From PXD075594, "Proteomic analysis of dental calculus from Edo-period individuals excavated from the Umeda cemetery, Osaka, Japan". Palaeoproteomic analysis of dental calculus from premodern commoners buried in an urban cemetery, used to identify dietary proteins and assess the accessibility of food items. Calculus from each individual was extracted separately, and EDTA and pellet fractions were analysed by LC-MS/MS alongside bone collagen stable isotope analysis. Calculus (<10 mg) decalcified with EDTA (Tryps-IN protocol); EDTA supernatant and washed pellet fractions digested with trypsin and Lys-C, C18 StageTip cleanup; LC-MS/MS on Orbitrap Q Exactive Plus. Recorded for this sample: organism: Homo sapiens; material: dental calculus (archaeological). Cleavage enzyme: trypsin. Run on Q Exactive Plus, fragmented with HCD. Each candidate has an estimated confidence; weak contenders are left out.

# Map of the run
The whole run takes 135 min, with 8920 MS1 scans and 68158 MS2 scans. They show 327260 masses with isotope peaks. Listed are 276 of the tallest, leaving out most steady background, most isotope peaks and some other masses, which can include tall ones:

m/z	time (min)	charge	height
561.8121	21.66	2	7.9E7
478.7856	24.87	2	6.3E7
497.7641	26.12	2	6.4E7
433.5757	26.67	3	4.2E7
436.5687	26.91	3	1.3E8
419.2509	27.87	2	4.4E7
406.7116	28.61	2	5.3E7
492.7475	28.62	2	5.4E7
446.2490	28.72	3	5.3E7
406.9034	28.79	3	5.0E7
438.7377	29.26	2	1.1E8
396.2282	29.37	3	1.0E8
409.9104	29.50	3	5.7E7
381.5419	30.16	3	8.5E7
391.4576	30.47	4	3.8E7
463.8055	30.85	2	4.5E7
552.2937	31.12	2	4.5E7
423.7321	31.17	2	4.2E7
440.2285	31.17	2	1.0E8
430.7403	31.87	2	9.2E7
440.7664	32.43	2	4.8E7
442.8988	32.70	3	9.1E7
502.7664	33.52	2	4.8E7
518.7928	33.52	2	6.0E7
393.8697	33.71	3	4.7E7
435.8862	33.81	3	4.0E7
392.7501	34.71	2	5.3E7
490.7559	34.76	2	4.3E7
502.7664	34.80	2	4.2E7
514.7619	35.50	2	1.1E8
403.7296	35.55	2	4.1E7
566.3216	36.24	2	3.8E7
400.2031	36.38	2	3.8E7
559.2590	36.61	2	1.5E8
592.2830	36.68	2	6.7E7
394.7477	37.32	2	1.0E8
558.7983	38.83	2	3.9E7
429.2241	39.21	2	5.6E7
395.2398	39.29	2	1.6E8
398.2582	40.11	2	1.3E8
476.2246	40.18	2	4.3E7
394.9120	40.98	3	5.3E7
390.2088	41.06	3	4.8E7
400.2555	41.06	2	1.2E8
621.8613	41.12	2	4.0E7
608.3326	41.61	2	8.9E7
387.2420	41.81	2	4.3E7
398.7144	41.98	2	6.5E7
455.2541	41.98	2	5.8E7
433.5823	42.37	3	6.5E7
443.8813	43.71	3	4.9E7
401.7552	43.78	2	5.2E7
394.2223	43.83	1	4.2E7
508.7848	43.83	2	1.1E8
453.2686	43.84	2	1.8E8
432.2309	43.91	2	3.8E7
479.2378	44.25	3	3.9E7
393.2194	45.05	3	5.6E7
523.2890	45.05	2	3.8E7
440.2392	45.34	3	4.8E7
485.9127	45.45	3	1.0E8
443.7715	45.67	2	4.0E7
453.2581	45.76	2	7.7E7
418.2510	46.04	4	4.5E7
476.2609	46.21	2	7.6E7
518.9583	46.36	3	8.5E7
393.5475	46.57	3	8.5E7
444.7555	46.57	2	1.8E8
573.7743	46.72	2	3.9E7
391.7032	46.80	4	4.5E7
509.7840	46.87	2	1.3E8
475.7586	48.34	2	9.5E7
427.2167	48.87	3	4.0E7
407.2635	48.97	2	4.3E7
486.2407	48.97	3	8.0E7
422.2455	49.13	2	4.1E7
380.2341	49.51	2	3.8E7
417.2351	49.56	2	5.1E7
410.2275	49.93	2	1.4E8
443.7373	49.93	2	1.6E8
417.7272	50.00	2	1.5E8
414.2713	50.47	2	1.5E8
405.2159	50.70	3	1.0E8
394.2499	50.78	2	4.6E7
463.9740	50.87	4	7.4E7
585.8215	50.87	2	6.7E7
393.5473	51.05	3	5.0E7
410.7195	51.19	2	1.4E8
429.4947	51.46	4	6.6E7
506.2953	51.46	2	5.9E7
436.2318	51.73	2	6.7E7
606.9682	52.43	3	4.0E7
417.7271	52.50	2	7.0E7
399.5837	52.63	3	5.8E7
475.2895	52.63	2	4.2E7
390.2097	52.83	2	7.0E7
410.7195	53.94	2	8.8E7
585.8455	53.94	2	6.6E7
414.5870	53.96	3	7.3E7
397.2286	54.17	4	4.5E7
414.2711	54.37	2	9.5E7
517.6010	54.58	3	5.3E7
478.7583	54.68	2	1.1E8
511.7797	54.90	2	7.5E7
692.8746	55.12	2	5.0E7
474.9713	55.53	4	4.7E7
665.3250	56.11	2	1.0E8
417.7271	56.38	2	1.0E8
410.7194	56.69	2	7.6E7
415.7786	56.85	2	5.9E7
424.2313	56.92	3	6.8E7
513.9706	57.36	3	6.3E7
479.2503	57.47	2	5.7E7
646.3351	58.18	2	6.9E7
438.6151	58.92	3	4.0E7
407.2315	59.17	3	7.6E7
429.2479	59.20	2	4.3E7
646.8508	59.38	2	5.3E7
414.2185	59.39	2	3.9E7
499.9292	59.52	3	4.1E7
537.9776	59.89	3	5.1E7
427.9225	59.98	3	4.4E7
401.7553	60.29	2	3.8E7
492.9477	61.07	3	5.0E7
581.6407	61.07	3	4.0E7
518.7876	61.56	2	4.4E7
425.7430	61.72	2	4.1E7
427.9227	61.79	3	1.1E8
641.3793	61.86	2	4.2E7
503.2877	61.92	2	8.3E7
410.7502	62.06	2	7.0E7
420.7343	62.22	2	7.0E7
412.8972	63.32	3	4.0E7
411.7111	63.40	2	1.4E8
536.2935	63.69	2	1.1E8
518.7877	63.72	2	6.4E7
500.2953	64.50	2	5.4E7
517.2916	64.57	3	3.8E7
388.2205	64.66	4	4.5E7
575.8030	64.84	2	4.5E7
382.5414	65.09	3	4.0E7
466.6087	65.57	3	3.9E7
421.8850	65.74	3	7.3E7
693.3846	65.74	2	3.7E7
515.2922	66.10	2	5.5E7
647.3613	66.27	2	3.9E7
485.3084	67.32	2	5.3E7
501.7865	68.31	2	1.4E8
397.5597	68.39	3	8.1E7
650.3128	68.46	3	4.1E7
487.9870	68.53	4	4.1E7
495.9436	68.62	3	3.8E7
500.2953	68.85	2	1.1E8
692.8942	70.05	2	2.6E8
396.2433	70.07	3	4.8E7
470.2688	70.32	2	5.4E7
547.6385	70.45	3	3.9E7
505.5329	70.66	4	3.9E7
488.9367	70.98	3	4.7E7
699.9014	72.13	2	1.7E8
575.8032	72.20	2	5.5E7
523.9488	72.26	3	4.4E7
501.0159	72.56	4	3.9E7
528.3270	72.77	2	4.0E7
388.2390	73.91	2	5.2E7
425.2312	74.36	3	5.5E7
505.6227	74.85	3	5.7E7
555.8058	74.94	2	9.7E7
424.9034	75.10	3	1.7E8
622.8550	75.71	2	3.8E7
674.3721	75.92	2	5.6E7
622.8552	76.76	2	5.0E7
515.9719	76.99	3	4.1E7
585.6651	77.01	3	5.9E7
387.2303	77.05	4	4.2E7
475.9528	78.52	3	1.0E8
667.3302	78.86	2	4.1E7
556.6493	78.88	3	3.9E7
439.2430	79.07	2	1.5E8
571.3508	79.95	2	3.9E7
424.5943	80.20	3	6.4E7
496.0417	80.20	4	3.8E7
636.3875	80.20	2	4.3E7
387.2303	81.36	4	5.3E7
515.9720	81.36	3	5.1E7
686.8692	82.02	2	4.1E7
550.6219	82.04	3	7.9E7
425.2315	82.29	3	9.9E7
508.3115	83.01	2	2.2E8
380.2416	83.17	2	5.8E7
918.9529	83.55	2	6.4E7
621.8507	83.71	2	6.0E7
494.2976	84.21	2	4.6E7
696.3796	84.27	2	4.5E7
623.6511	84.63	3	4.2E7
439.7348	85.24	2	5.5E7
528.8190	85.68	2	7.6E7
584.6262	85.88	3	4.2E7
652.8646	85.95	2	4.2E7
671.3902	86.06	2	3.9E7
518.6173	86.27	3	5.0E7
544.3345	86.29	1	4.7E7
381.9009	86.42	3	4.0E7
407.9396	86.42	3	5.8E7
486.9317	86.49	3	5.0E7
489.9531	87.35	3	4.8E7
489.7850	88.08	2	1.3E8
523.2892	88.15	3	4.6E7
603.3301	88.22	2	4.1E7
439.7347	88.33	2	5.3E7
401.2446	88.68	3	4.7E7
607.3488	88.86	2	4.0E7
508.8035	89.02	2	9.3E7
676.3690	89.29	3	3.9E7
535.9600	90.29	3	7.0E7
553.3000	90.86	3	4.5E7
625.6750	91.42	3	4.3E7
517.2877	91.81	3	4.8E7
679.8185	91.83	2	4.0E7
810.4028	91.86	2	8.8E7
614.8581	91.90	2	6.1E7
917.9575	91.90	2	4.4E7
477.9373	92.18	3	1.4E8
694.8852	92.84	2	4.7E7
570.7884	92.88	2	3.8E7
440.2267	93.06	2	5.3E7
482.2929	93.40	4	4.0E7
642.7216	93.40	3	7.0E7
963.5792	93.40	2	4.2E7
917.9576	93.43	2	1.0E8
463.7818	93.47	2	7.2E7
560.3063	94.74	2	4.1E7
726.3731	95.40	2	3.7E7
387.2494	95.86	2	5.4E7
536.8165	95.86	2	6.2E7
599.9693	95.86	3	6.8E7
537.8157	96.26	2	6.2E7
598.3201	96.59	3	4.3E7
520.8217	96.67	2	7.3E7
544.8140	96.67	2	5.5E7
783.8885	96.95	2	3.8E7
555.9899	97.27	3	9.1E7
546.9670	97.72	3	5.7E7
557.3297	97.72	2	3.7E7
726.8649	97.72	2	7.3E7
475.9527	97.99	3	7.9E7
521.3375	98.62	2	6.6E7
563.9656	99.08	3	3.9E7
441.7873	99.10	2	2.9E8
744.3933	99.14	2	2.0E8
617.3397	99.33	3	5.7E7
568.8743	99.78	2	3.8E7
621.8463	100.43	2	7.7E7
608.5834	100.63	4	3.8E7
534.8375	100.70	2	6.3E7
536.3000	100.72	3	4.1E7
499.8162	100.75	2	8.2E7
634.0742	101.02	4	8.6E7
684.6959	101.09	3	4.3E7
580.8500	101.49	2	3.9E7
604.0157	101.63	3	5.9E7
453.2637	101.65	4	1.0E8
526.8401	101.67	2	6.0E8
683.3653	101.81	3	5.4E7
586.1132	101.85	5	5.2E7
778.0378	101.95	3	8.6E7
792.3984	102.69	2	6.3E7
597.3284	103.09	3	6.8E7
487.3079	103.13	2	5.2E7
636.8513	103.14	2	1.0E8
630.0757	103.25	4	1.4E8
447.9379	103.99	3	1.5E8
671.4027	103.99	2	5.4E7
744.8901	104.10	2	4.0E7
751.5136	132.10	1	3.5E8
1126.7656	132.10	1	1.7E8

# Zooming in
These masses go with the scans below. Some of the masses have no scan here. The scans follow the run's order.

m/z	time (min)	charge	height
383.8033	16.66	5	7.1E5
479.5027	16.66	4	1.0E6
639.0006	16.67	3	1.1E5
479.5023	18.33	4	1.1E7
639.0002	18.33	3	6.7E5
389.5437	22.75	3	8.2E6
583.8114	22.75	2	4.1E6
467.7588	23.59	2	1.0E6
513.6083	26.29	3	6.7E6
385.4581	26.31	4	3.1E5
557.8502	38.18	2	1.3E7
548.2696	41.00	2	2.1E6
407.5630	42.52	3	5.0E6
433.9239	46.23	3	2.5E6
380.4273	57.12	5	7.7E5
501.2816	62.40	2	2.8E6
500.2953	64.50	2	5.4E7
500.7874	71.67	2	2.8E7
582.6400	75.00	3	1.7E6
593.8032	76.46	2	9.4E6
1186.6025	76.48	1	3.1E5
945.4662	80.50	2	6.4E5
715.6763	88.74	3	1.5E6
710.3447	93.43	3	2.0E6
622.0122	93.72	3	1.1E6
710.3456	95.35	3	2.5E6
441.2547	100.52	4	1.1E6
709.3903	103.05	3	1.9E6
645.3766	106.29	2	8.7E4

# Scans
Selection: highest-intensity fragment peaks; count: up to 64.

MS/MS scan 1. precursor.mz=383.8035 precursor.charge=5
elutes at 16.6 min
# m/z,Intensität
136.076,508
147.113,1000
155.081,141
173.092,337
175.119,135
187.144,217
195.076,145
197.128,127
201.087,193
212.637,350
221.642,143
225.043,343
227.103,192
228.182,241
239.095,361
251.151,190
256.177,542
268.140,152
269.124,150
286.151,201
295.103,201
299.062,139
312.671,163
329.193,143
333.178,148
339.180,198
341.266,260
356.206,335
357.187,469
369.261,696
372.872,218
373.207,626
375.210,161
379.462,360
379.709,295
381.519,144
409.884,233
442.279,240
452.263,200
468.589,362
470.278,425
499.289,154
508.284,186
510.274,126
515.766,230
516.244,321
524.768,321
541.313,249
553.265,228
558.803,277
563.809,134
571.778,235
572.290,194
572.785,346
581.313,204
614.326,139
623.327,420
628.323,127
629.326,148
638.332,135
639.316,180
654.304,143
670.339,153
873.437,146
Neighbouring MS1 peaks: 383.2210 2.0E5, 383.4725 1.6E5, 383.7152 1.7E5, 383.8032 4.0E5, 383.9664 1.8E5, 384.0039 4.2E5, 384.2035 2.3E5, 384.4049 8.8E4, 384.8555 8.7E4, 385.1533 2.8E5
Candidate: ERAIAEETTRAEGKPEK, high, 99%
Ion assignments: 147.11 = y1, 373.21 = y3, 357.19 = b3, 470.28 = b4, 623.33 = y11^2+, 379.71 = y7^2+, 558.80 = y10^2+, 541.31 = b5, 442.28 = a4, 372.87 = y10^3+, 286.15 = b2, 452.26 = b4-18, 339.18 = b3-18, 251.15 = y4^2+, 508.28 = y9^2+, 670.34 = b6, 268.14 = b2-18, 269.12 = b2-17, 329.19 = a3, 614.33 = y11-18^2+

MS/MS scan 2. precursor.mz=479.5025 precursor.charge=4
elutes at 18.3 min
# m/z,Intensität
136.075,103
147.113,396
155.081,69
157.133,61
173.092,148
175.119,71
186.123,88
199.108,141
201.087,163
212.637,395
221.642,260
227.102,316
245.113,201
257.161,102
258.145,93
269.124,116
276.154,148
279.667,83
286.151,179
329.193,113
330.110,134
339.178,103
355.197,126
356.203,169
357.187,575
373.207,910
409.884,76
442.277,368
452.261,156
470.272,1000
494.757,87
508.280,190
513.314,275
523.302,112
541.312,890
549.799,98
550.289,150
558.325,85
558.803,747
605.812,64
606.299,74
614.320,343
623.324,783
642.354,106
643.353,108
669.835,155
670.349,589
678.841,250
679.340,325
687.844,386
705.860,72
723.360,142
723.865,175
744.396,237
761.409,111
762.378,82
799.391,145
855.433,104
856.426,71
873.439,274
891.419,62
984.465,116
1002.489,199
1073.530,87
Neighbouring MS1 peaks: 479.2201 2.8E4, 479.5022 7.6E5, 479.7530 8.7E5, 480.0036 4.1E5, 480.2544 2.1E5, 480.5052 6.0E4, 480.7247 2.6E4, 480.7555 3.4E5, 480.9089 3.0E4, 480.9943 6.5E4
The same neutral mass as scan 1, at another charge, but 2 min later. The peaks in common include that scan's b4, b5, b6, y1, y3, y9^2+, y10^2+ and y11^2+.
Candidate: ERAIAEETTRAEGKPEK, high, 99%
Ion assignments: 470.27 = b4, 373.21 = y3, 541.31 = b5, 623.32 = y11^2+, 558.80 = y10^2+, 670.35 = b6, 357.19 = b3, 147.11 = y1, 687.84 = y12^2+, 442.28 = a4, 614.32 = y11-18^2+, 679.34 = b12^2+, 227.10 = int(PE), 513.31 = a5, 678.84 = y12-18^2+, 508.28 = y9^2+, 286.15 = b2, 723.87 = y13^2+ iso1, 201.09 = int(AE), 452.26 = b4-18, 550.29 = y10-17^2+, 173.09 = int(AE-28), 276.15 = y2, 799.39 = b7, 723.36 = y13^2+, 199.11 = int(PE-28), 355.20 = y3-18, 269.12 = b2-17, 984.47 = b9-17, 329.19 = a3, 523.30 = b5-18, 642.35 = a6, 339.18 = b3-18, 549.80 = y10-18^2+, 258.15 = y2-18, 186.12 = int(GK), 558.33 = y5, 279.67 = y5^2+, 606.30 = b11-17^2+, 605.81 = b11-18^2+

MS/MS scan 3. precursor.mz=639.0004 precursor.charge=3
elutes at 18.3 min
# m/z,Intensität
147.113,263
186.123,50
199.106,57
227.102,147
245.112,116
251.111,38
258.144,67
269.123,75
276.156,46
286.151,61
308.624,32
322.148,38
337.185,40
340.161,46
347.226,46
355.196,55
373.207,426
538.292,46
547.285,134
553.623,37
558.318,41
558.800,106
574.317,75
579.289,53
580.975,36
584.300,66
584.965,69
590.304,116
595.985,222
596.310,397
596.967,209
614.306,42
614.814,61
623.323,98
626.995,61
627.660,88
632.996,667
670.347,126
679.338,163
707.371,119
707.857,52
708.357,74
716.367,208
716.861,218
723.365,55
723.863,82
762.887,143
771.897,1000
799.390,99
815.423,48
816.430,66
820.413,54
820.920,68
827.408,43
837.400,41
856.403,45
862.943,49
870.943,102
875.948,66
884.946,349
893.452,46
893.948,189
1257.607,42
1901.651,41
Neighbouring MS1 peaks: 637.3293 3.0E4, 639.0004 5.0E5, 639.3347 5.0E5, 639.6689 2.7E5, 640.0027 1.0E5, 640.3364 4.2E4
Same neutral mass as scan 2, at another charge and at about the same time. Recurring here: that scan's b12^2+, y1, y2, y3, y5, y10^2+, y11^2+ and y13^2+.
Candidate: ERAIAEETTRAEGKPEK, high, 99%
Ion assignments: 771.90 = b14^2+, 633.00 = precursor-18^3+, 373.21 = y3, 884.95 = b16^2+, 147.11 = y1, 595.99 = y16^3+, 679.34 = b12^2+, 227.10 = int(PE), 762.89 = b14-18^2+, 670.35 = b6, 558.80 = y10^2+, 799.39 = b7, 623.32 = y11^2+, 723.86 = y13^2+ iso1, 269.12 = b2-17, 708.36 = b13^2+ iso1, 820.92 = b15^2+ iso1, 258.14 = y2-18, 875.95 = b16-18^2+, 614.81 = b11^2+, 286.15 = b2, 199.11 = int(PE-28), 355.20 = y3-18, 723.37 = y13^2+, 820.41 = b15^2+, 579.29 = b10^2+, 707.86 = b13^2+, 186.12 = int(GK), 815.42 = y15^2+, 276.16 = y2, 340.16 = b3-17, 558.32 = y5

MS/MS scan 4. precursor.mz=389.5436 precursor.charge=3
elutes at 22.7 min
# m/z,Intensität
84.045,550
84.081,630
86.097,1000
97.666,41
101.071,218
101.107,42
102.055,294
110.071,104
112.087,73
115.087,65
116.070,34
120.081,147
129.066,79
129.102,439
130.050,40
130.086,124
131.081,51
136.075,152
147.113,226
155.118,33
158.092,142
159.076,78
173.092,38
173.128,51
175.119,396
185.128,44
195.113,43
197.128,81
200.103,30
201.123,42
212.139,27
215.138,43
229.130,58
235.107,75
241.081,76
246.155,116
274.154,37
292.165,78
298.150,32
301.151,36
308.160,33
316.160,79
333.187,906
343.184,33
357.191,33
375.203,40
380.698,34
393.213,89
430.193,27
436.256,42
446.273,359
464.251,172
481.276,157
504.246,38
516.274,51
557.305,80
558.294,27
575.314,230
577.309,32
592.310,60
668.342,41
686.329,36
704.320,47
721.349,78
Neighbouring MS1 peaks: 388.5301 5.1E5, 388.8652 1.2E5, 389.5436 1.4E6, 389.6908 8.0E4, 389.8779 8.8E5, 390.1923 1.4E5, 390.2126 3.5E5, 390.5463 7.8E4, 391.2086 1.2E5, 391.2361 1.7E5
Candidate: KYTAQEISAR, high, 99%
Ion assignments: 86.10 = immonium L/I, 333.19 = y3, 84.08 = immonium K-17, 84.05 = immonium E-18, 175.12 = y1, 446.27 = y4, 102.06 = immonium E, 575.31 = y5, 101.07 = immonium Q, 464.25 = b4, 136.08 = immonium Y, 158.09 = y1-17, 246.16 = y2, 393.21 = b3, 557.31 = y5-18, 316.16 = y3-17, 159.08 = int(SA), 292.17 = b2, 721.35 = b6, 112.09 = immonium R-17, 592.31 = b5, 229.13 = y2-17, 131.08 = int(SA-28), 173.13 = int(IS-28), 704.32 = b6-17, 201.12 = int(IS), 436.26 = a4, 101.11 = a1, 375.20 = b3-18, 173.09 = int(TA), 274.15 = b2-18, 301.15 = int(TAQ), 343.18 = y6-18^2+, 200.10 = int(AQ), 430.19 = int(TAQE)

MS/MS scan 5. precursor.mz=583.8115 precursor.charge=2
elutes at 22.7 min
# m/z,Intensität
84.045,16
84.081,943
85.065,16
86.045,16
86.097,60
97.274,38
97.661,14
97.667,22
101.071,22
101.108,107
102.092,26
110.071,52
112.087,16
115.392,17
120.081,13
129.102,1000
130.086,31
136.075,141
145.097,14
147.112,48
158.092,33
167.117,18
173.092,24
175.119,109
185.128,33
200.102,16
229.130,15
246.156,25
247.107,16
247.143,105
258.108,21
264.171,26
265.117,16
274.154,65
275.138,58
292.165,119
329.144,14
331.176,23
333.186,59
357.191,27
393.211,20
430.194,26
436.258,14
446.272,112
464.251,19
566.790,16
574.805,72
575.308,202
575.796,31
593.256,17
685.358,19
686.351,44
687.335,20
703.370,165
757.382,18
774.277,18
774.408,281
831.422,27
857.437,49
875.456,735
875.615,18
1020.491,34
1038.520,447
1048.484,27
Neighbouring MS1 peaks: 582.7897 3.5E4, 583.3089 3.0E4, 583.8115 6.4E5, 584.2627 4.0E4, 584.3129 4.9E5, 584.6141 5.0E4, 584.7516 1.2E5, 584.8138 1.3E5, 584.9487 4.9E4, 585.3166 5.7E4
The same neutral mass as scan 4, at another charge and at about the same time. The peaks in common include scan 4's b2, b3, b4, y1, y2, y3, y4 and y5.
Candidate: KYTAQEISAR, high, 99%
Ion assignments: 84.08 = immonium K-17, 875.46 = y8, 1038.52 = y9, 774.41 = y7, 575.31 = y5, 703.37 = y6, 136.08 = immonium Y, 292.17 = b2, 446.27 = y4, 175.12 = y1, 101.11 = a1, 574.81 = precursor-18^2+, 274.15 = b2-18, 86.10 = immonium L/I, 333.19 = y3, 275.14 = b2-17, 857.44 = y8-18, 686.35 = y6-17, 158.09 = y1-17, 264.17 = a2, 430.19 = int(TAQE), 246.16 = y2, 173.09 = int(TA), 101.07 = immonium Q, 258.11 = int(QE), 393.21 = b3, 685.36 = y6-18, 464.25 = b4, 757.38 = y7-17, 265.12 = int(YT), 112.09 = immonium R-17, 200.10 = int(AQ), 84.05 = immonium E-18, 247.11 = int(YT-18), 229.13 = y2-17, 329.14 = int(AQE), 436.26 = a4, 145.10 = int(TA-28)

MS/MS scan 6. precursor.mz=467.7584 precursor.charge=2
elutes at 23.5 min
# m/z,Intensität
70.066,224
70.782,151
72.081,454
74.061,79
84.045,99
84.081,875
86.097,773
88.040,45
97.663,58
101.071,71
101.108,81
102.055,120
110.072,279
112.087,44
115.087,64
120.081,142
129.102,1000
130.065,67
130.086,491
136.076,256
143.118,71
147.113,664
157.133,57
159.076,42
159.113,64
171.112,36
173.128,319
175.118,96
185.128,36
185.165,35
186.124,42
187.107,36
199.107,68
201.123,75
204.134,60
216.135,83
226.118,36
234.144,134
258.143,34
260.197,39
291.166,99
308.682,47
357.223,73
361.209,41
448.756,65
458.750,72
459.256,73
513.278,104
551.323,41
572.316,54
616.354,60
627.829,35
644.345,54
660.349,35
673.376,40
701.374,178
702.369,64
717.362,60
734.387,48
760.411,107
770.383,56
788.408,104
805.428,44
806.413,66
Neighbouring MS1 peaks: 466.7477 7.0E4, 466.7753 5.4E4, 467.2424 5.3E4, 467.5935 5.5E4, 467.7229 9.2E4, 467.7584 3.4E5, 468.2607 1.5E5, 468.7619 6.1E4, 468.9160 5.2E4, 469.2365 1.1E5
Candidate: SLRTWGSK, high, 99%
Ion assignments: 129.10 = y1-18, 84.08 = immonium K-17, 86.10 = immonium L/I, 147.11 = y1, 130.09 = y1-17, 173.13 = a2, 701.37 = b6, 234.14 = y2, 760.41 = a7, 788.41 = b7, 291.17 = y3, 216.14 = y2-18, 101.11 = immonium K, 74.06 = immonium T, 201.12 = b2, 357.22 = b3, 459.26 = precursor-18^2+ iso1, 458.75 = precursor-18^2+, 717.36 = y6-17, 616.35 = a5, 770.38 = b7-18, 644.35 = b5, 734.39 = y6, 112.09 = immonium R-17, 673.38 = a6

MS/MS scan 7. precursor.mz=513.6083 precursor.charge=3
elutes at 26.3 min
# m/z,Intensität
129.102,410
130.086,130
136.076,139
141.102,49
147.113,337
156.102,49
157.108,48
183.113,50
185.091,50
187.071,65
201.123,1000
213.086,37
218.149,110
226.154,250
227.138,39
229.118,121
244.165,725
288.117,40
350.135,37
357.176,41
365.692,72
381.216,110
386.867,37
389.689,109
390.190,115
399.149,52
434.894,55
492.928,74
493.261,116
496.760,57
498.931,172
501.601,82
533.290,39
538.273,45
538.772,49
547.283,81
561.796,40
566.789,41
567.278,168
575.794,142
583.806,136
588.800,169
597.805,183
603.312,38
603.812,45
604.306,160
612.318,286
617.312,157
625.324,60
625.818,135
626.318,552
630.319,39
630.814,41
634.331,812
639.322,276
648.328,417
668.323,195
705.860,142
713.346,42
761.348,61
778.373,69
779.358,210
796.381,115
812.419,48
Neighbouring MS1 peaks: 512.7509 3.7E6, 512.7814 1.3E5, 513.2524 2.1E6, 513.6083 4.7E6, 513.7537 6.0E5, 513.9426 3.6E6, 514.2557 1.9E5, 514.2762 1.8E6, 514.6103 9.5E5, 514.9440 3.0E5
Candidate: RGVC(+57.02)TRVYTTTPK, high, 99%
Ion assignments: 244.17 = y2, 648.33 = b11^2+, 129.10 = y1-18, 147.11 = y1, 639.32 = b11-18^2+, 226.15 = y2-18, 597.81 = b10^2+, 588.80 = b10-18^2+, 136.08 = immonium Y, 130.09 = y1-17, 547.28 = b9^2+, 365.69 = b6^2+, 496.76 = b8^2+, 538.77 = b9-17^2+, 812.42 = b7-17, 538.27 = b9-18^2+, 713.35 = b6-17, 357.18 = b6-17^2+, 227.14 = y2-17

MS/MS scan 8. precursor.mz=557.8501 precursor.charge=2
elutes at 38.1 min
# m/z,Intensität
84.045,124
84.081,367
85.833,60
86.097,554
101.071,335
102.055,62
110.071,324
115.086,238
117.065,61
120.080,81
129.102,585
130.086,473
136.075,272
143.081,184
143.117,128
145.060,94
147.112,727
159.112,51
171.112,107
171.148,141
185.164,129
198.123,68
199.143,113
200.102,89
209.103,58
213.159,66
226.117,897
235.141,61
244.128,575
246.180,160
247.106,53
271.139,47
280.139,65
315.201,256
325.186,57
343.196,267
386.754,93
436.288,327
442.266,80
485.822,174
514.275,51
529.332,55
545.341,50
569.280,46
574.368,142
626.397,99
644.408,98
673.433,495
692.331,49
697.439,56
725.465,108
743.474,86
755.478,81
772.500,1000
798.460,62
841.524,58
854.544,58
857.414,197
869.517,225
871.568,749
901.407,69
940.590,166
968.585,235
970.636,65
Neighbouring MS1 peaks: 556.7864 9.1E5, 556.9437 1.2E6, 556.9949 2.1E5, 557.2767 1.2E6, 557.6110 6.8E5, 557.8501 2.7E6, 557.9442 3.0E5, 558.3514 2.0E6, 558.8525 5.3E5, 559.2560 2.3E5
Candidate: GSVVVVRTAVK, high, 99%
Ion assignments: 772.50 = y7, 226.12 = b3-18, 871.57 = y8, 147.11 = y1, 129.10 = y1-18, 244.13 = b3, 673.43 = y6, 130.09 = y1-17, 84.08 = immonium K-17, 436.29 = y8^2+, 343.20 = b4, 315.20 = a4, 968.59 = b10, 869.52 = b9, 485.82 = y9^2+, 940.59 = a10, 246.18 = y2, 574.37 = y5, 171.15 = int(VV-28), 143.12 = int(AV-28), 199.14 = int(VV), 171.11 = int(AV), 145.06 = b2, 386.75 = y7^2+, 755.48 = y7-17, 442.27 = b5, 970.64 = y9, 117.07 = a2, 854.54 = y8-17, 841.52 = a9, 325.19 = b4-18, 697.44 = b7, 529.33 = y10^2+

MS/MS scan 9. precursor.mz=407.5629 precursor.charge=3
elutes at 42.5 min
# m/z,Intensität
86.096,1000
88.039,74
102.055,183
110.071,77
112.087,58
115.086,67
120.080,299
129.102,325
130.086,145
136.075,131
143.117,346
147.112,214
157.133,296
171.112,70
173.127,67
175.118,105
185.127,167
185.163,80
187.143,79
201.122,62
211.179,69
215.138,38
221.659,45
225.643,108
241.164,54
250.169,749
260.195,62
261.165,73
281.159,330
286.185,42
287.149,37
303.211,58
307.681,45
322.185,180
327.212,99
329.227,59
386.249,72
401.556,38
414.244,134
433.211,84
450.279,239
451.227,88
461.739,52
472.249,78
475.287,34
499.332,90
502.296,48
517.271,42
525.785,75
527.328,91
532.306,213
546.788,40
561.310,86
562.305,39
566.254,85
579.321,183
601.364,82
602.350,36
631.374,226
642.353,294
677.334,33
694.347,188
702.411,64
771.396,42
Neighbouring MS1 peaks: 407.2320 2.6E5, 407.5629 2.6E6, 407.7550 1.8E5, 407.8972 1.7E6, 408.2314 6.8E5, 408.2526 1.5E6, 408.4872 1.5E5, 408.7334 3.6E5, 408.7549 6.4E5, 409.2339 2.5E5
Candidate: no reliable match

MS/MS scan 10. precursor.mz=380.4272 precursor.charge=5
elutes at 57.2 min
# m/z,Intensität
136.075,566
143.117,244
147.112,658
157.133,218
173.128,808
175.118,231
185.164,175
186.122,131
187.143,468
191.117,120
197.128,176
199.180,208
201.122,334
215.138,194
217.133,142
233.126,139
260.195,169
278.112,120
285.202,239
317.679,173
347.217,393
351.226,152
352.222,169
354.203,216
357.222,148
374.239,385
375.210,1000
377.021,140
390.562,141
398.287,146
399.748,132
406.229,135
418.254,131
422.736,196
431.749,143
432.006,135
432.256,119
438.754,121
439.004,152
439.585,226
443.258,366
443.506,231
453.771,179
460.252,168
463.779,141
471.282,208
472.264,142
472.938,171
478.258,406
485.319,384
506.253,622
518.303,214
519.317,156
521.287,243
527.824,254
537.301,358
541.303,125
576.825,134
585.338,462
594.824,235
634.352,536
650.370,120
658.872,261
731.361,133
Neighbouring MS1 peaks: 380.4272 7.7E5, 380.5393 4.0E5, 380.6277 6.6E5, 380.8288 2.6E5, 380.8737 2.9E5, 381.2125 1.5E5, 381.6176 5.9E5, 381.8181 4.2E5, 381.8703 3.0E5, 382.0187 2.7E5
Candidate: SLRKPFDILSRRPGQK, high, 99%
Ion assignments: 173.13 = a2, 147.11 = y1, 585.34 = y5, 485.32 = b4, 201.12 = b2, 658.87 = y11^2+, 527.82 = y9^2+, 439.59 = y11^3+, 471.28 = y8^2+, 422.74 = b7^2+, 352.22 = y9^3+, 519.32 = y9-17^2+, 357.22 = b3, 398.29 = int(LRK), 390.56 = y10^3+, 377.02 = precursor-17^5+, 406.23 = y7-17^2+, 576.83 = y10-17^2+, 650.37 = y11-17^2+

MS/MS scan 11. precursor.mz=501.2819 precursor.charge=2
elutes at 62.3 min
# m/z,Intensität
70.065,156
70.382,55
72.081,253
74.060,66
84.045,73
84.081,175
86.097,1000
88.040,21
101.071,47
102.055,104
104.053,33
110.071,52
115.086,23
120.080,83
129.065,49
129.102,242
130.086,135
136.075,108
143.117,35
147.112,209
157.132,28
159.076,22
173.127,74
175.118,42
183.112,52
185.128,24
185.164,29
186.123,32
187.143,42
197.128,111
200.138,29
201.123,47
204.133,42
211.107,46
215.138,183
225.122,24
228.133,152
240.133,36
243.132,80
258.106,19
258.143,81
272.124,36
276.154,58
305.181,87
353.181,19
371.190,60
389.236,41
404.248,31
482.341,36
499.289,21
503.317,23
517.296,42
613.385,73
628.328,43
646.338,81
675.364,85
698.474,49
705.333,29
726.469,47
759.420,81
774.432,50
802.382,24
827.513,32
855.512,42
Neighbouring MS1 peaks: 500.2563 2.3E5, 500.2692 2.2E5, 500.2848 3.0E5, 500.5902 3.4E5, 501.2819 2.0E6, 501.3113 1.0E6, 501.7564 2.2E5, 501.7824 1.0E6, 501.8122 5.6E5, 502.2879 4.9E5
Candidate: LNVGDVVTGK, fairly high, 90%
Ion assignments: 86.10 = immonium L/I, 72.08 = immonium V, 129.10 = y1-18, 147.11 = y1, 84.08 = immonium K-17, 228.13 = b2, 130.09 = y1-17, 305.18 = y3, 675.36 = y7, 258.14 = int(VTG), 173.13 = int(VT-28), 74.06 = immonium T, 371.19 = int(VGDV), 183.11 = int(VT-18), 774.43 = y8, 201.12 = int(VT), 211.11 = b2-17, 204.13 = y2, 272.12 = int(VGD), 240.13 = int(VTG-18), 186.12 = y2-18, 404.25 = y4, 200.14 = a2, 503.32 = y5, 159.08 = int(TG), 88.04 = immonium D
Probably co-isolated: RLIVMLEK (2+), giving 276.15 = y2, 389.24 = y3, 482.34 = b4, 613.39 = b5, 726.47 = b6, 855.51 = b7

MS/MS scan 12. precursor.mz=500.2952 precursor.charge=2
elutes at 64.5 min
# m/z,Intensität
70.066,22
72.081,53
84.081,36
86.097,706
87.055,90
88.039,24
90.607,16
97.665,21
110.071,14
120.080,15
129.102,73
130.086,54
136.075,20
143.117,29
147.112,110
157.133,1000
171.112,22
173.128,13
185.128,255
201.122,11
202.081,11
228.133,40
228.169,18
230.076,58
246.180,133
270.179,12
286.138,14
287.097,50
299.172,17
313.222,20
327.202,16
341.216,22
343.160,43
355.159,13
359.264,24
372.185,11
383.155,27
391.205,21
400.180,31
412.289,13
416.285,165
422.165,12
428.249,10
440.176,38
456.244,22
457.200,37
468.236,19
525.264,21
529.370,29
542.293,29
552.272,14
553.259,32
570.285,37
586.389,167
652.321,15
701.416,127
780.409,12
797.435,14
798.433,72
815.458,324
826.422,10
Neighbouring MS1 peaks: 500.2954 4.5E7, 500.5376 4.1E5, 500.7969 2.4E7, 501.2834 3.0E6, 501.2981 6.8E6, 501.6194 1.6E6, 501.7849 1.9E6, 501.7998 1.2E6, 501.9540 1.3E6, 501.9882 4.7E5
Candidate: ALNDGLGIVK, low, 50%; ALNDGIGIVK, low, 50%
Ion assignments for the leading candidate: 157.13 = a2, 86.10 = immonium L/I, 815.46 = y8, 185.13 = b2, 586.39 = y6, 416.29 = y4, 246.18 = y2, 701.42 = y7, 147.11 = y1, 87.06 = immonium N, 129.10 = y1-18, 798.43 = y8-17, 230.08 = int(ND), 130.09 = y1-17, 72.08 = immonium V, 287.10 = int(NDG), 343.16 = int(LND), 228.13 = int(LN), 84.08 = immonium K-17, 400.18 = int(LNDG), 529.37 = y5, 143.12 = int(GL-28), 88.04 = immonium D, 359.26 = y3, 341.22 = int(GLGI), 171.11 = int(GL), 228.17 = y2-18, 299.17 = b3, 286.14 = int(DGL), 270.18 = int(GIV), 202.08 = int(ND-28)

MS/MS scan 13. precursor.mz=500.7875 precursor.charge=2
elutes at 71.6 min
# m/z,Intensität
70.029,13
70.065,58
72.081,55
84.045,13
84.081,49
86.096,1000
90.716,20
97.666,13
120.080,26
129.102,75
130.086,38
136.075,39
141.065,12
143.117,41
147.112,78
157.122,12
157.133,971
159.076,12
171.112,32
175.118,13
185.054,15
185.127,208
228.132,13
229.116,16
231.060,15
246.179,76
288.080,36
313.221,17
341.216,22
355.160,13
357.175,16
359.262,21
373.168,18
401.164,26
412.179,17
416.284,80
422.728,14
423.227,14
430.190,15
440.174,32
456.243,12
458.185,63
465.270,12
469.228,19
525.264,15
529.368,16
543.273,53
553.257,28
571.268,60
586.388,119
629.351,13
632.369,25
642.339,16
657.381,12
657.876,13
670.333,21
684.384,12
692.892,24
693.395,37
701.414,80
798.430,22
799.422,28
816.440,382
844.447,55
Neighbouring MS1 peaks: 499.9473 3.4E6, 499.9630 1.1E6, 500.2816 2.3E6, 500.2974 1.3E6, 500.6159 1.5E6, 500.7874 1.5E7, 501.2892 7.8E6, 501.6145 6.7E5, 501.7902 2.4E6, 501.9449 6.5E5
Candidate: ALN(+0.98)DGLGIVK, low, 50%; ALN(+0.98)DGIGIVK, low, 50%
Ion assignments for the leading candidate: 86.10 = immonium L/I, 157.13 = a2, 816.44 = y8, 185.13 = b2, 586.39 = y6, 701.41 = y7, 416.28 = y4, 147.11 = y1, 246.18 = y2, 129.10 = y1-18, 72.08 = immonium V, 84.08 = immonium K-17, 143.12 = int(GL-28), 130.09 = y1-17, 288.08 = int(N(+0.98)DG), 171.11 = int(GL), 799.42 = y8-17, 401.16 = int(LN(+0.98)DG), 798.43 = y8-18, 341.22 = int(GLGI), 359.26 = y3, 229.12 = int(LN(+0.98)), 529.37 = y5, 231.06 = int(N(+0.98)D), 228.13 = int(GLG), 684.38 = y7-17, 465.27 = y9^2+

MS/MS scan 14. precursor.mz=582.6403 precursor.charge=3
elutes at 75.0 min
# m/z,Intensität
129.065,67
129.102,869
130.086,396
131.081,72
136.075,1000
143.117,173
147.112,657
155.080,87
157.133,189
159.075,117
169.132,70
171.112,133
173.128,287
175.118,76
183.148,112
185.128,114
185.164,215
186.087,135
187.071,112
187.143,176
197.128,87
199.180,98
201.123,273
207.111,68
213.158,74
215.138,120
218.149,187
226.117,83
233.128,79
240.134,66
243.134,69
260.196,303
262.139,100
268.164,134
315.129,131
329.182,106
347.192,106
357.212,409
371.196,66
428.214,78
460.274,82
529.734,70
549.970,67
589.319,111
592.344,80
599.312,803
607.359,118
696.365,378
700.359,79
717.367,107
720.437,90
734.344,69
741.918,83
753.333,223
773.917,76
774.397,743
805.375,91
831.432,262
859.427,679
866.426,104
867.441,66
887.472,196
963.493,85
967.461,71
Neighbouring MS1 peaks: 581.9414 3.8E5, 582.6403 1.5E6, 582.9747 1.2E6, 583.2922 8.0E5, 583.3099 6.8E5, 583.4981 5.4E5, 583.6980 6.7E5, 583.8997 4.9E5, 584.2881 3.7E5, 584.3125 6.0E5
Candidate: VRDLDPYIGQELEAK, high, 99%
Ion assignments: 136.08 = immonium Y, 129.10 = y1-18, 599.31 = b5, 774.40 = y7, 859.43 = b7, 147.11 = y1, 130.09 = y1-17, 696.37 = b6, 201.12 = y2-17, 831.43 = a7, 887.47 = y8, 218.15 = y2, 143.12 = int(IG-28), 186.09 = int(GQ), 171.11 = int(IG), 315.13 = int(GQE), 215.14 = int(EL-28), 589.32 = y5, 347.19 = y3, 329.18 = y3-18, 460.27 = y4, 700.36 = b12^2+, 428.21 = int(IGQE), 243.13 = int(EL)

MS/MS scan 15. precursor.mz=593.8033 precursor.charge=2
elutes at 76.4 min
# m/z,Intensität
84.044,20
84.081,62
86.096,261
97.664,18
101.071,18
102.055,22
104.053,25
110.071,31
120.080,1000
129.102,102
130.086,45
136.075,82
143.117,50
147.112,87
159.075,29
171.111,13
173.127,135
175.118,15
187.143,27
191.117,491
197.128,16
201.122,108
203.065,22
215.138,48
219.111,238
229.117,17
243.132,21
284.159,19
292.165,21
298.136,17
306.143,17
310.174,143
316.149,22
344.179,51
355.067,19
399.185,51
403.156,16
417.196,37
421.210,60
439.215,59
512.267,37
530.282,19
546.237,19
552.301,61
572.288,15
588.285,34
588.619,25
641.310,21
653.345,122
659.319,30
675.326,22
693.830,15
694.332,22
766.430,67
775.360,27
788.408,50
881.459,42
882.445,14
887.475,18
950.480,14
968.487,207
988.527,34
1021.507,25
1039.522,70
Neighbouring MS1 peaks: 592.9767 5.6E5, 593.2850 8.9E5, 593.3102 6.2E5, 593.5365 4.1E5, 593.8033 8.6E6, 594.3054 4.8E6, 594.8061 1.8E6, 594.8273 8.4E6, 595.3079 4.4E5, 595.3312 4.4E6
Candidate: FASDITLEYK, high, 99%
Ion assignments: 120.08 = immonium F, 191.12 = a2, 86.10 = immonium L/I, 219.11 = b2, 968.49 = y8, 310.17 = y2, 653.35 = y5, 201.12 = int(DI-28), 129.10 = y1-18, 147.11 = y1, 136.08 = immonium Y, 1039.52 = y9, 766.43 = y6, 84.08 = immonium K-17, 552.30 = y4, 421.21 = y3-18, 439.22 = y3, 344.18 = int(TLE), 215.14 = int(IT), 130.09 = y1-17, 881.46 = y7, 417.20 = int(SDIT), 159.08 = int(AS), 187.14 = int(IT-28), 1021.51 = y9-18, 316.15 = int(SDI), 203.07 = int(SD), 102.06 = immonium E, 243.13 = int(LE), 292.17 = y2-18, 84.04 = immonium E-18, 306.14 = b3, 298.14 = int(SDI-18), 229.12 = int(DI), 403.16 = b4-18, 197.13 = int(IT-18), 950.48 = y8-18

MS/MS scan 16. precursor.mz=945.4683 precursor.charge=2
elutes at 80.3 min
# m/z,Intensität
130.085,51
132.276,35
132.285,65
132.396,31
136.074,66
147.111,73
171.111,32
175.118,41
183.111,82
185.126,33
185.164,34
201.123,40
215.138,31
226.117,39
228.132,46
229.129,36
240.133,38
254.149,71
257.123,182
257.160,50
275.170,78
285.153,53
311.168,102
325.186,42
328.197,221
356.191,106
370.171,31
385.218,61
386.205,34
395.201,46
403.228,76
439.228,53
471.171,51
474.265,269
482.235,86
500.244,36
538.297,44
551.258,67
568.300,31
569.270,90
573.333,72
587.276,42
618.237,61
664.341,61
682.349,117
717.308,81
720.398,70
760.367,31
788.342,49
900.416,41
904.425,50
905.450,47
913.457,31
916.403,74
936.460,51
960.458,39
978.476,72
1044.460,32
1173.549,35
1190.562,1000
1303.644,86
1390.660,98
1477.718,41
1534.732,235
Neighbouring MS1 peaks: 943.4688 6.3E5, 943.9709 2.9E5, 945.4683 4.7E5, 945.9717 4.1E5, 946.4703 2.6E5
Candidate: AGAGVGSSIPDEEFVAQGAK, high, 99%
Ion assignments: 1190.56 = y11, 474.27 = y5, 1534.73 = y15, 328.20 = a5, 257.12 = b4, 682.35 = b9-18, 356.19 = b5, 569.27 = b8-18, 482.24 = b7-18, 1303.64 = y12, 717.31 = int(PDEEFV), 275.17 = y3, 403.23 = y4, 147.11 = y1, 978.48 = y9, 573.33 = y6, 720.40 = y7, 385.22 = y4-18, 618.24 = int(PDEEF), 285.15 = int(GAGV), 936.46 = precursor-18^2+, 471.17 = int(PDEE), 130.09 = y1-17, 257.16 = y3-18, 228.13 = int(AGV), 395.20 = b6-18, 587.28 = b8, 1477.72 = y14, 201.12 = y2-17, 229.13 = a4, 500.24 = b7, 386.21 = y4-17, 171.11 = int(VA)

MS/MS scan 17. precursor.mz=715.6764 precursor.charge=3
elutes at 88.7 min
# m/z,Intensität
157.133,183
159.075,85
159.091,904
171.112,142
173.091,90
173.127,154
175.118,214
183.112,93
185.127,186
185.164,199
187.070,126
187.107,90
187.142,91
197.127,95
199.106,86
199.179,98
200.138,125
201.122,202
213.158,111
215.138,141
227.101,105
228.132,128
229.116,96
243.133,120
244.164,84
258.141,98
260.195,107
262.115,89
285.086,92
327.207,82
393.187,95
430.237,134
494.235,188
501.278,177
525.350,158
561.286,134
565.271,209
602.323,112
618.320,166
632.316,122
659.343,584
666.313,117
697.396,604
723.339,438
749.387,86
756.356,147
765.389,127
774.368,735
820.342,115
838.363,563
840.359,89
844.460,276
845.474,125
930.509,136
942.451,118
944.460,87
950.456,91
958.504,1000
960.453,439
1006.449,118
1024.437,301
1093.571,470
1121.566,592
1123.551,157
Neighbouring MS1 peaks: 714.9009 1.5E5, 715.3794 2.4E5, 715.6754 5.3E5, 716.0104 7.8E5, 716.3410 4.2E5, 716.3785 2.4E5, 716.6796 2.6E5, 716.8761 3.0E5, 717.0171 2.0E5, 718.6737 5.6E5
Candidate: AVRVVGDFNYWDGTATAM(+15.99)R, high, 99%
Ion assignments: 958.50 = b9, 159.09 = immonium W, 774.37 = y8-64, 697.40 = b7, 1121.57 = b10, 659.34 = y7-64, 838.36 = y8, 1093.57 = a10, 723.34 = y7, 1024.44 = y9, 844.46 = b8, 175.12 = y1, 565.27 = y5, 494.24 = y4, 525.35 = b5, 171.11 = b2, 930.51 = a9, 430.24 = y4-64, 561.29 = b10^2+, 666.31 = y6, 602.32 = y6-64, 393.19 = y3, 173.09 = int(TA), 262.12 = int(FN), 159.08 = int(GT), 327.21 = b3

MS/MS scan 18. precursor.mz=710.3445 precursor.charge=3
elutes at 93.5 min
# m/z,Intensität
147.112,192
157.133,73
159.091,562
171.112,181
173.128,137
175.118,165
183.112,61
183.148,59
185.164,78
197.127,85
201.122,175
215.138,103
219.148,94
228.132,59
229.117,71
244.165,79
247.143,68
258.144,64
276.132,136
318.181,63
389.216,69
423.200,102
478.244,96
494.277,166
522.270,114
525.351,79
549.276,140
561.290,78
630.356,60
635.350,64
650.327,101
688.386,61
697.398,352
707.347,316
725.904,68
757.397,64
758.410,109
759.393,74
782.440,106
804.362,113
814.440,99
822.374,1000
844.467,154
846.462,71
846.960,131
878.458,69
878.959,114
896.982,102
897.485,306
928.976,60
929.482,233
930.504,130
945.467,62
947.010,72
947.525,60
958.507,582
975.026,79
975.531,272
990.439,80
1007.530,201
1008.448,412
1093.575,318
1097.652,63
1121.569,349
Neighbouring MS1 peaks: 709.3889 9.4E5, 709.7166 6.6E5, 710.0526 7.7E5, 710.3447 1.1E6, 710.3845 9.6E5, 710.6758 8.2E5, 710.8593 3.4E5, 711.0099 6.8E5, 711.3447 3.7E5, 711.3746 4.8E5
Against scan 17, this peptide measures about 16.00 Da lighter. The peaks in common include that scan's b2, b5, b7, b8, b9, b10, b10^2+ and y1. Moved by the same mass: scan 17's y4 to 478.24, y5 to 549.28, y6 to 650.33, y7 to 707.35, y8 to 822.37.
Candidate: AVRVVGDFNYWDGTATAMR, high, 99%
Ion assignments: 822.37 = y8, 958.51 = b9, 159.09 = immonium W, 1008.45 = y9, 697.40 = b7, 1121.57 = b10, 1093.58 = a10, 707.35 = y7, 171.11 = b2, 175.12 = y1, 844.47 = b8, 549.28 = y5, 804.36 = y8-18, 650.33 = y6, 478.24 = y4, 990.44 = y9-18, 525.35 = b5, 561.29 = b10^2+

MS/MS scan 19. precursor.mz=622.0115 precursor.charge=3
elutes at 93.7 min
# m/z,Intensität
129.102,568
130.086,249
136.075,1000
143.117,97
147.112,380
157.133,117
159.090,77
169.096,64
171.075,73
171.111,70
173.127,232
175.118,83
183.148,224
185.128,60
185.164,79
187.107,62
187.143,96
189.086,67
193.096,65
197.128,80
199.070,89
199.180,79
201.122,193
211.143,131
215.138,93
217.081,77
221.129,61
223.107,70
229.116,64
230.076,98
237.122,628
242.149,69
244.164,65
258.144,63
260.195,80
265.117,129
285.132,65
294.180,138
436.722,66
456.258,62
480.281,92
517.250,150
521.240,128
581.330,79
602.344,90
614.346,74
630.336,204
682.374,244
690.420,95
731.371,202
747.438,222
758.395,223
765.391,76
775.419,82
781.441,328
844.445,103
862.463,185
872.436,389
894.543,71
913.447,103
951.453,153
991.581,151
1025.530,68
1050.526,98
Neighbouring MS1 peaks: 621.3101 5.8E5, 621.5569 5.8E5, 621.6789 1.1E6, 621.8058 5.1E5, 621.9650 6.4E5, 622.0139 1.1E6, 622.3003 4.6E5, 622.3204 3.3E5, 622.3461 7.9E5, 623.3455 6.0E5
Candidate: TRQMLQNPLVTYASIK isolated at M+1, high, 99%
Ion assignments: 136.08 = immonium Y, 129.10 = y1-18, 872.44 = b7, 147.11 = y1, 781.44 = y7, 130.09 = y1-17, 682.37 = y6, 758.40 = b6, 630.34 = b5, 201.12 = y4-17^2+, 991.58 = y9, 517.25 = b4, 844.45 = a7, 602.34 = a5, 260.20 = y2, 581.33 = y5, 436.72 = b7^2+

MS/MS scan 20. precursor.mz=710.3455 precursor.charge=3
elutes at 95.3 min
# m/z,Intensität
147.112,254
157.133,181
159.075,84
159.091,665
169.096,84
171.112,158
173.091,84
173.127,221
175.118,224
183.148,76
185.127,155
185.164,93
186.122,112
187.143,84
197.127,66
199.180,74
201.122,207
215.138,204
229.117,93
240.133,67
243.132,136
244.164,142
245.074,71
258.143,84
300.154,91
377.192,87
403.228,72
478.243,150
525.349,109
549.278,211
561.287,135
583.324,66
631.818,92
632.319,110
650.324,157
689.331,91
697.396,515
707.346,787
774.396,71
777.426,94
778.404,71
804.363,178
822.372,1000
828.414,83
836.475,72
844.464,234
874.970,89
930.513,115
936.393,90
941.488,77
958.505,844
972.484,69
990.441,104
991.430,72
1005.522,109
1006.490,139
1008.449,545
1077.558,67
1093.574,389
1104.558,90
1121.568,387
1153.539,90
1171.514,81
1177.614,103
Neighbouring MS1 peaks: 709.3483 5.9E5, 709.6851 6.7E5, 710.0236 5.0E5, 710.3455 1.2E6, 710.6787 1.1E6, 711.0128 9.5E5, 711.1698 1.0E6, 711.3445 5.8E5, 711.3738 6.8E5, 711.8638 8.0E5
The same precursor as scan 18, but 2 min later. The peaks in common include scan 18's b10^2+, y1, y4, y5, y6, y7, y8 and y9.
Candidate: AVRVVGDFNYWDGTATAMR, high, 99%
Ion assignments: 822.37 = y8, 958.51 = b9, 707.35 = y7, 159.09 = immonium W, 1008.45 = y9, 697.40 = b7, 1093.57 = a10, 1121.57 = b10, 844.46 = b8, 175.12 = y1, 549.28 = y5, 804.36 = y8-18, 171.11 = b2, 650.32 = y6, 478.24 = y4, 561.29 = b10^2+, 930.51 = a9, 632.32 = y6-18, 525.35 = b5, 990.44 = y9-18, 689.33 = y7-18, 377.19 = y3, 159.08 = int(GT), 173.09 = int(TA), 1171.51 = y10, 991.43 = y9-17

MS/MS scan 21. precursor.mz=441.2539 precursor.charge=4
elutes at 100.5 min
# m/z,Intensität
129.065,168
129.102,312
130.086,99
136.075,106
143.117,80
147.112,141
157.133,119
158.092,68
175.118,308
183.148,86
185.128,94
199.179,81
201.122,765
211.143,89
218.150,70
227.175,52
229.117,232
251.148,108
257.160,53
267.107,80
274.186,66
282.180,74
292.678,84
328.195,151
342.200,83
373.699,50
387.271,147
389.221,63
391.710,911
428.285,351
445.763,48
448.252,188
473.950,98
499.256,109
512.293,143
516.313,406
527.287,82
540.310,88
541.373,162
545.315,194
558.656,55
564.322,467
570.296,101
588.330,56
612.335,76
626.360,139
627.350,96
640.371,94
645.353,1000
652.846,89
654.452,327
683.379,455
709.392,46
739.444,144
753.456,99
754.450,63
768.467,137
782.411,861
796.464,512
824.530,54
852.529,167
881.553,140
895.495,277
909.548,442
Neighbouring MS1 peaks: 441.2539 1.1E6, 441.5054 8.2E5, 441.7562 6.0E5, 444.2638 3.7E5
Candidate: AGVDRAIAILHEELVR, high, 98%
Ion assignments: 645.35 = y5, 391.71 = y6^2+, 782.41 = y6, 564.32 = y15^3+, 683.38 = b7, 516.31 = y4, 175.12 = y1, 895.50 = y7, 545.32 = y14^3+, 448.25 = y7^2+, 129.07 = b2, 387.27 = y3, 512.29 = y13^3+, 157.13 = int(AI-28), 499.26 = b5, 251.15 = int(LH), 570.30 = b6, 473.95 = y12^3+, 185.13 = int(AI), 540.31 = y9^2+, 342.20 = int(ELV), 199.18 = int(IL-28), 267.11 = int(HE), 158.09 = y1-17, 274.19 = y2, 257.16 = y2-17, 227.18 = int(IL)

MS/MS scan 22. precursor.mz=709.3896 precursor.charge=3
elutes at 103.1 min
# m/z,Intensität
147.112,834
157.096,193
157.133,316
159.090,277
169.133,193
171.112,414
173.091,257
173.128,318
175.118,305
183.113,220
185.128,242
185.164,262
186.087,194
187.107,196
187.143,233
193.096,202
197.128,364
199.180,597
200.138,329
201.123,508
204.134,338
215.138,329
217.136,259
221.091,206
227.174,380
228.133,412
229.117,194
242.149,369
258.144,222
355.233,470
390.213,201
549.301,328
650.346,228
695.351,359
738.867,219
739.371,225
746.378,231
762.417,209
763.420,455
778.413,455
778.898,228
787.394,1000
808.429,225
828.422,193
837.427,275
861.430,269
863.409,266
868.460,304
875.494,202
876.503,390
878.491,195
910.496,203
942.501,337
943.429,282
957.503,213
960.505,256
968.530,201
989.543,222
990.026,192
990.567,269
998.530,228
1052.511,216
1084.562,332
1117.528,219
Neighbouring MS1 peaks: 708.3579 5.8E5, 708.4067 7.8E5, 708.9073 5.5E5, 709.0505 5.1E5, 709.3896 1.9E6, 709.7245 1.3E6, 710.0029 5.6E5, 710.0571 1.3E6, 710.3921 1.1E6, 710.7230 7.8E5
Candidate: LLQVVPSN(+0.98)GGTVDKVDIWGK, medium, 80%; none of these, very low, 20%
Ion assignments: 787.39 = y15^2+, 147.11 = y1, 199.18 = a2, 355.23 = b3, 227.17 = b2, 695.35 = y13^2+, 204.13 = y2, 942.50 = y8-18, 159.09 = immonium W, 960.51 = y8, 739.37 = y14^2+ iso1, 258.14 = int(GTV), 738.87 = y14^2+, 390.21 = y3, 187.11 = y2-17, 828.42 = y16-17^2+

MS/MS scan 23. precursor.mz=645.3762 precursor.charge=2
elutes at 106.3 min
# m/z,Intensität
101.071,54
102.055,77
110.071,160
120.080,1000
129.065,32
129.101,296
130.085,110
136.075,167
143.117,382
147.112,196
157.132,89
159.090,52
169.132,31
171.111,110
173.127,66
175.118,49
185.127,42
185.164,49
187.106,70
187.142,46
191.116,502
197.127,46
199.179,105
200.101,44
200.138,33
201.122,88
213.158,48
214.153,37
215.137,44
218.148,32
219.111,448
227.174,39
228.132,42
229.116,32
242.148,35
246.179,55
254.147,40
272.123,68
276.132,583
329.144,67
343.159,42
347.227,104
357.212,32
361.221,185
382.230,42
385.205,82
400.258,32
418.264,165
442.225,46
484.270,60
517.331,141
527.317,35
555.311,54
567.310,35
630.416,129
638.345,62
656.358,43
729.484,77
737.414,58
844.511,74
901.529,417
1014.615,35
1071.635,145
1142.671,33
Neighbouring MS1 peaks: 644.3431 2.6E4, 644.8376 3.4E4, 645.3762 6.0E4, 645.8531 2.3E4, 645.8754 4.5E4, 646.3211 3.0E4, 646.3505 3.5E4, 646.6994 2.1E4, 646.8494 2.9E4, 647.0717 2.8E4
Candidate: FAGIGDVIVATVK, high, 99%
Ion assignments: 120.08 = immonium F, 276.13 = b3, 191.12 = a2, 219.11 = b2, 901.53 = y9, 143.12 = int(GI-28), 129.10 = y1-18, 147.11 = y1, 418.26 = y4, 1071.64 = y11, 517.33 = y5, 630.42 = y6, 130.09 = y1-17, 171.11 = int(GI), 347.23 = y3, 201.12 = int(TV), 385.21 = int(IGDV), 729.48 = y7, 844.51 = y8, 272.12 = int(GDV), 173.13 = int(TV-28), 246.18 = y2, 101.07 = int(AG-28), 185.16 = int(VI-28), 213.16 = int(VI), 228.13 = int(GIG), 343.16 = int(GIGD), 527.32 = y11-18^2+, 242.15 = int(AGI), 1014.62 = y10, 1142.67 = y12, 129.07 = int(AG)

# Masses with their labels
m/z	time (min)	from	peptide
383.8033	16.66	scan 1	ERAIAEETTRAEGKPEK
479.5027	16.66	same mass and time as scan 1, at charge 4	ERAIAEETTRAEGKPEK
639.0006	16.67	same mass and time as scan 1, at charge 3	ERAIAEETTRAEGKPEK
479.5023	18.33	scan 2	ERAIAEETTRAEGKPEK
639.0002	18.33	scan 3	ERAIAEETTRAEGKPEK
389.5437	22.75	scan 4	KYTAQEISAR
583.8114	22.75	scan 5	KYTAQEISAR
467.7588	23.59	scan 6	SLRTWGSK
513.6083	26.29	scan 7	RGVC(+57.02)TRVYTTTPK
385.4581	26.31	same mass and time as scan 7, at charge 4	RGVC(+57.02)TRVYTTTPK
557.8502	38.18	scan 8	GSVVVVRTAVK
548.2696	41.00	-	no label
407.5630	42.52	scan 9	no label
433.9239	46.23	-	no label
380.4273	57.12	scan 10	SLRKPFDILSRRPGQK
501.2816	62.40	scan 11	LNVGDVVTGK
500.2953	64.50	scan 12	ALNDGLGIVK (I or L uncertain)
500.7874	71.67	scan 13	ALN(+0.98)DGLGIVK (I or L uncertain)
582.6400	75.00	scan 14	VRDLDPYIGQELEAK
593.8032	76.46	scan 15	FASDITLEYK
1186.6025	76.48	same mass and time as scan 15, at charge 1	FASDITLEYK
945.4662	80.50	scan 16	AGAGVGSSIPDEEFVAQGAK
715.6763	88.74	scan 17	AVRVVGDFNYWDGTATAM(+15.99)R
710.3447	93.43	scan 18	AVRVVGDFNYWDGTATAMR
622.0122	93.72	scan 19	TRQMLQNPLVTYASIK isolated at M+1
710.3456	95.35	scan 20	AVRVVGDFNYWDGTATAMR
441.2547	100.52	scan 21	AGVDRAIAILHEELVR
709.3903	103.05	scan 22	LLQVVPSN(+0.98)GGTVDKVDIWGK (uncertain)
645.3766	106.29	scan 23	FAGIGDVIVATVK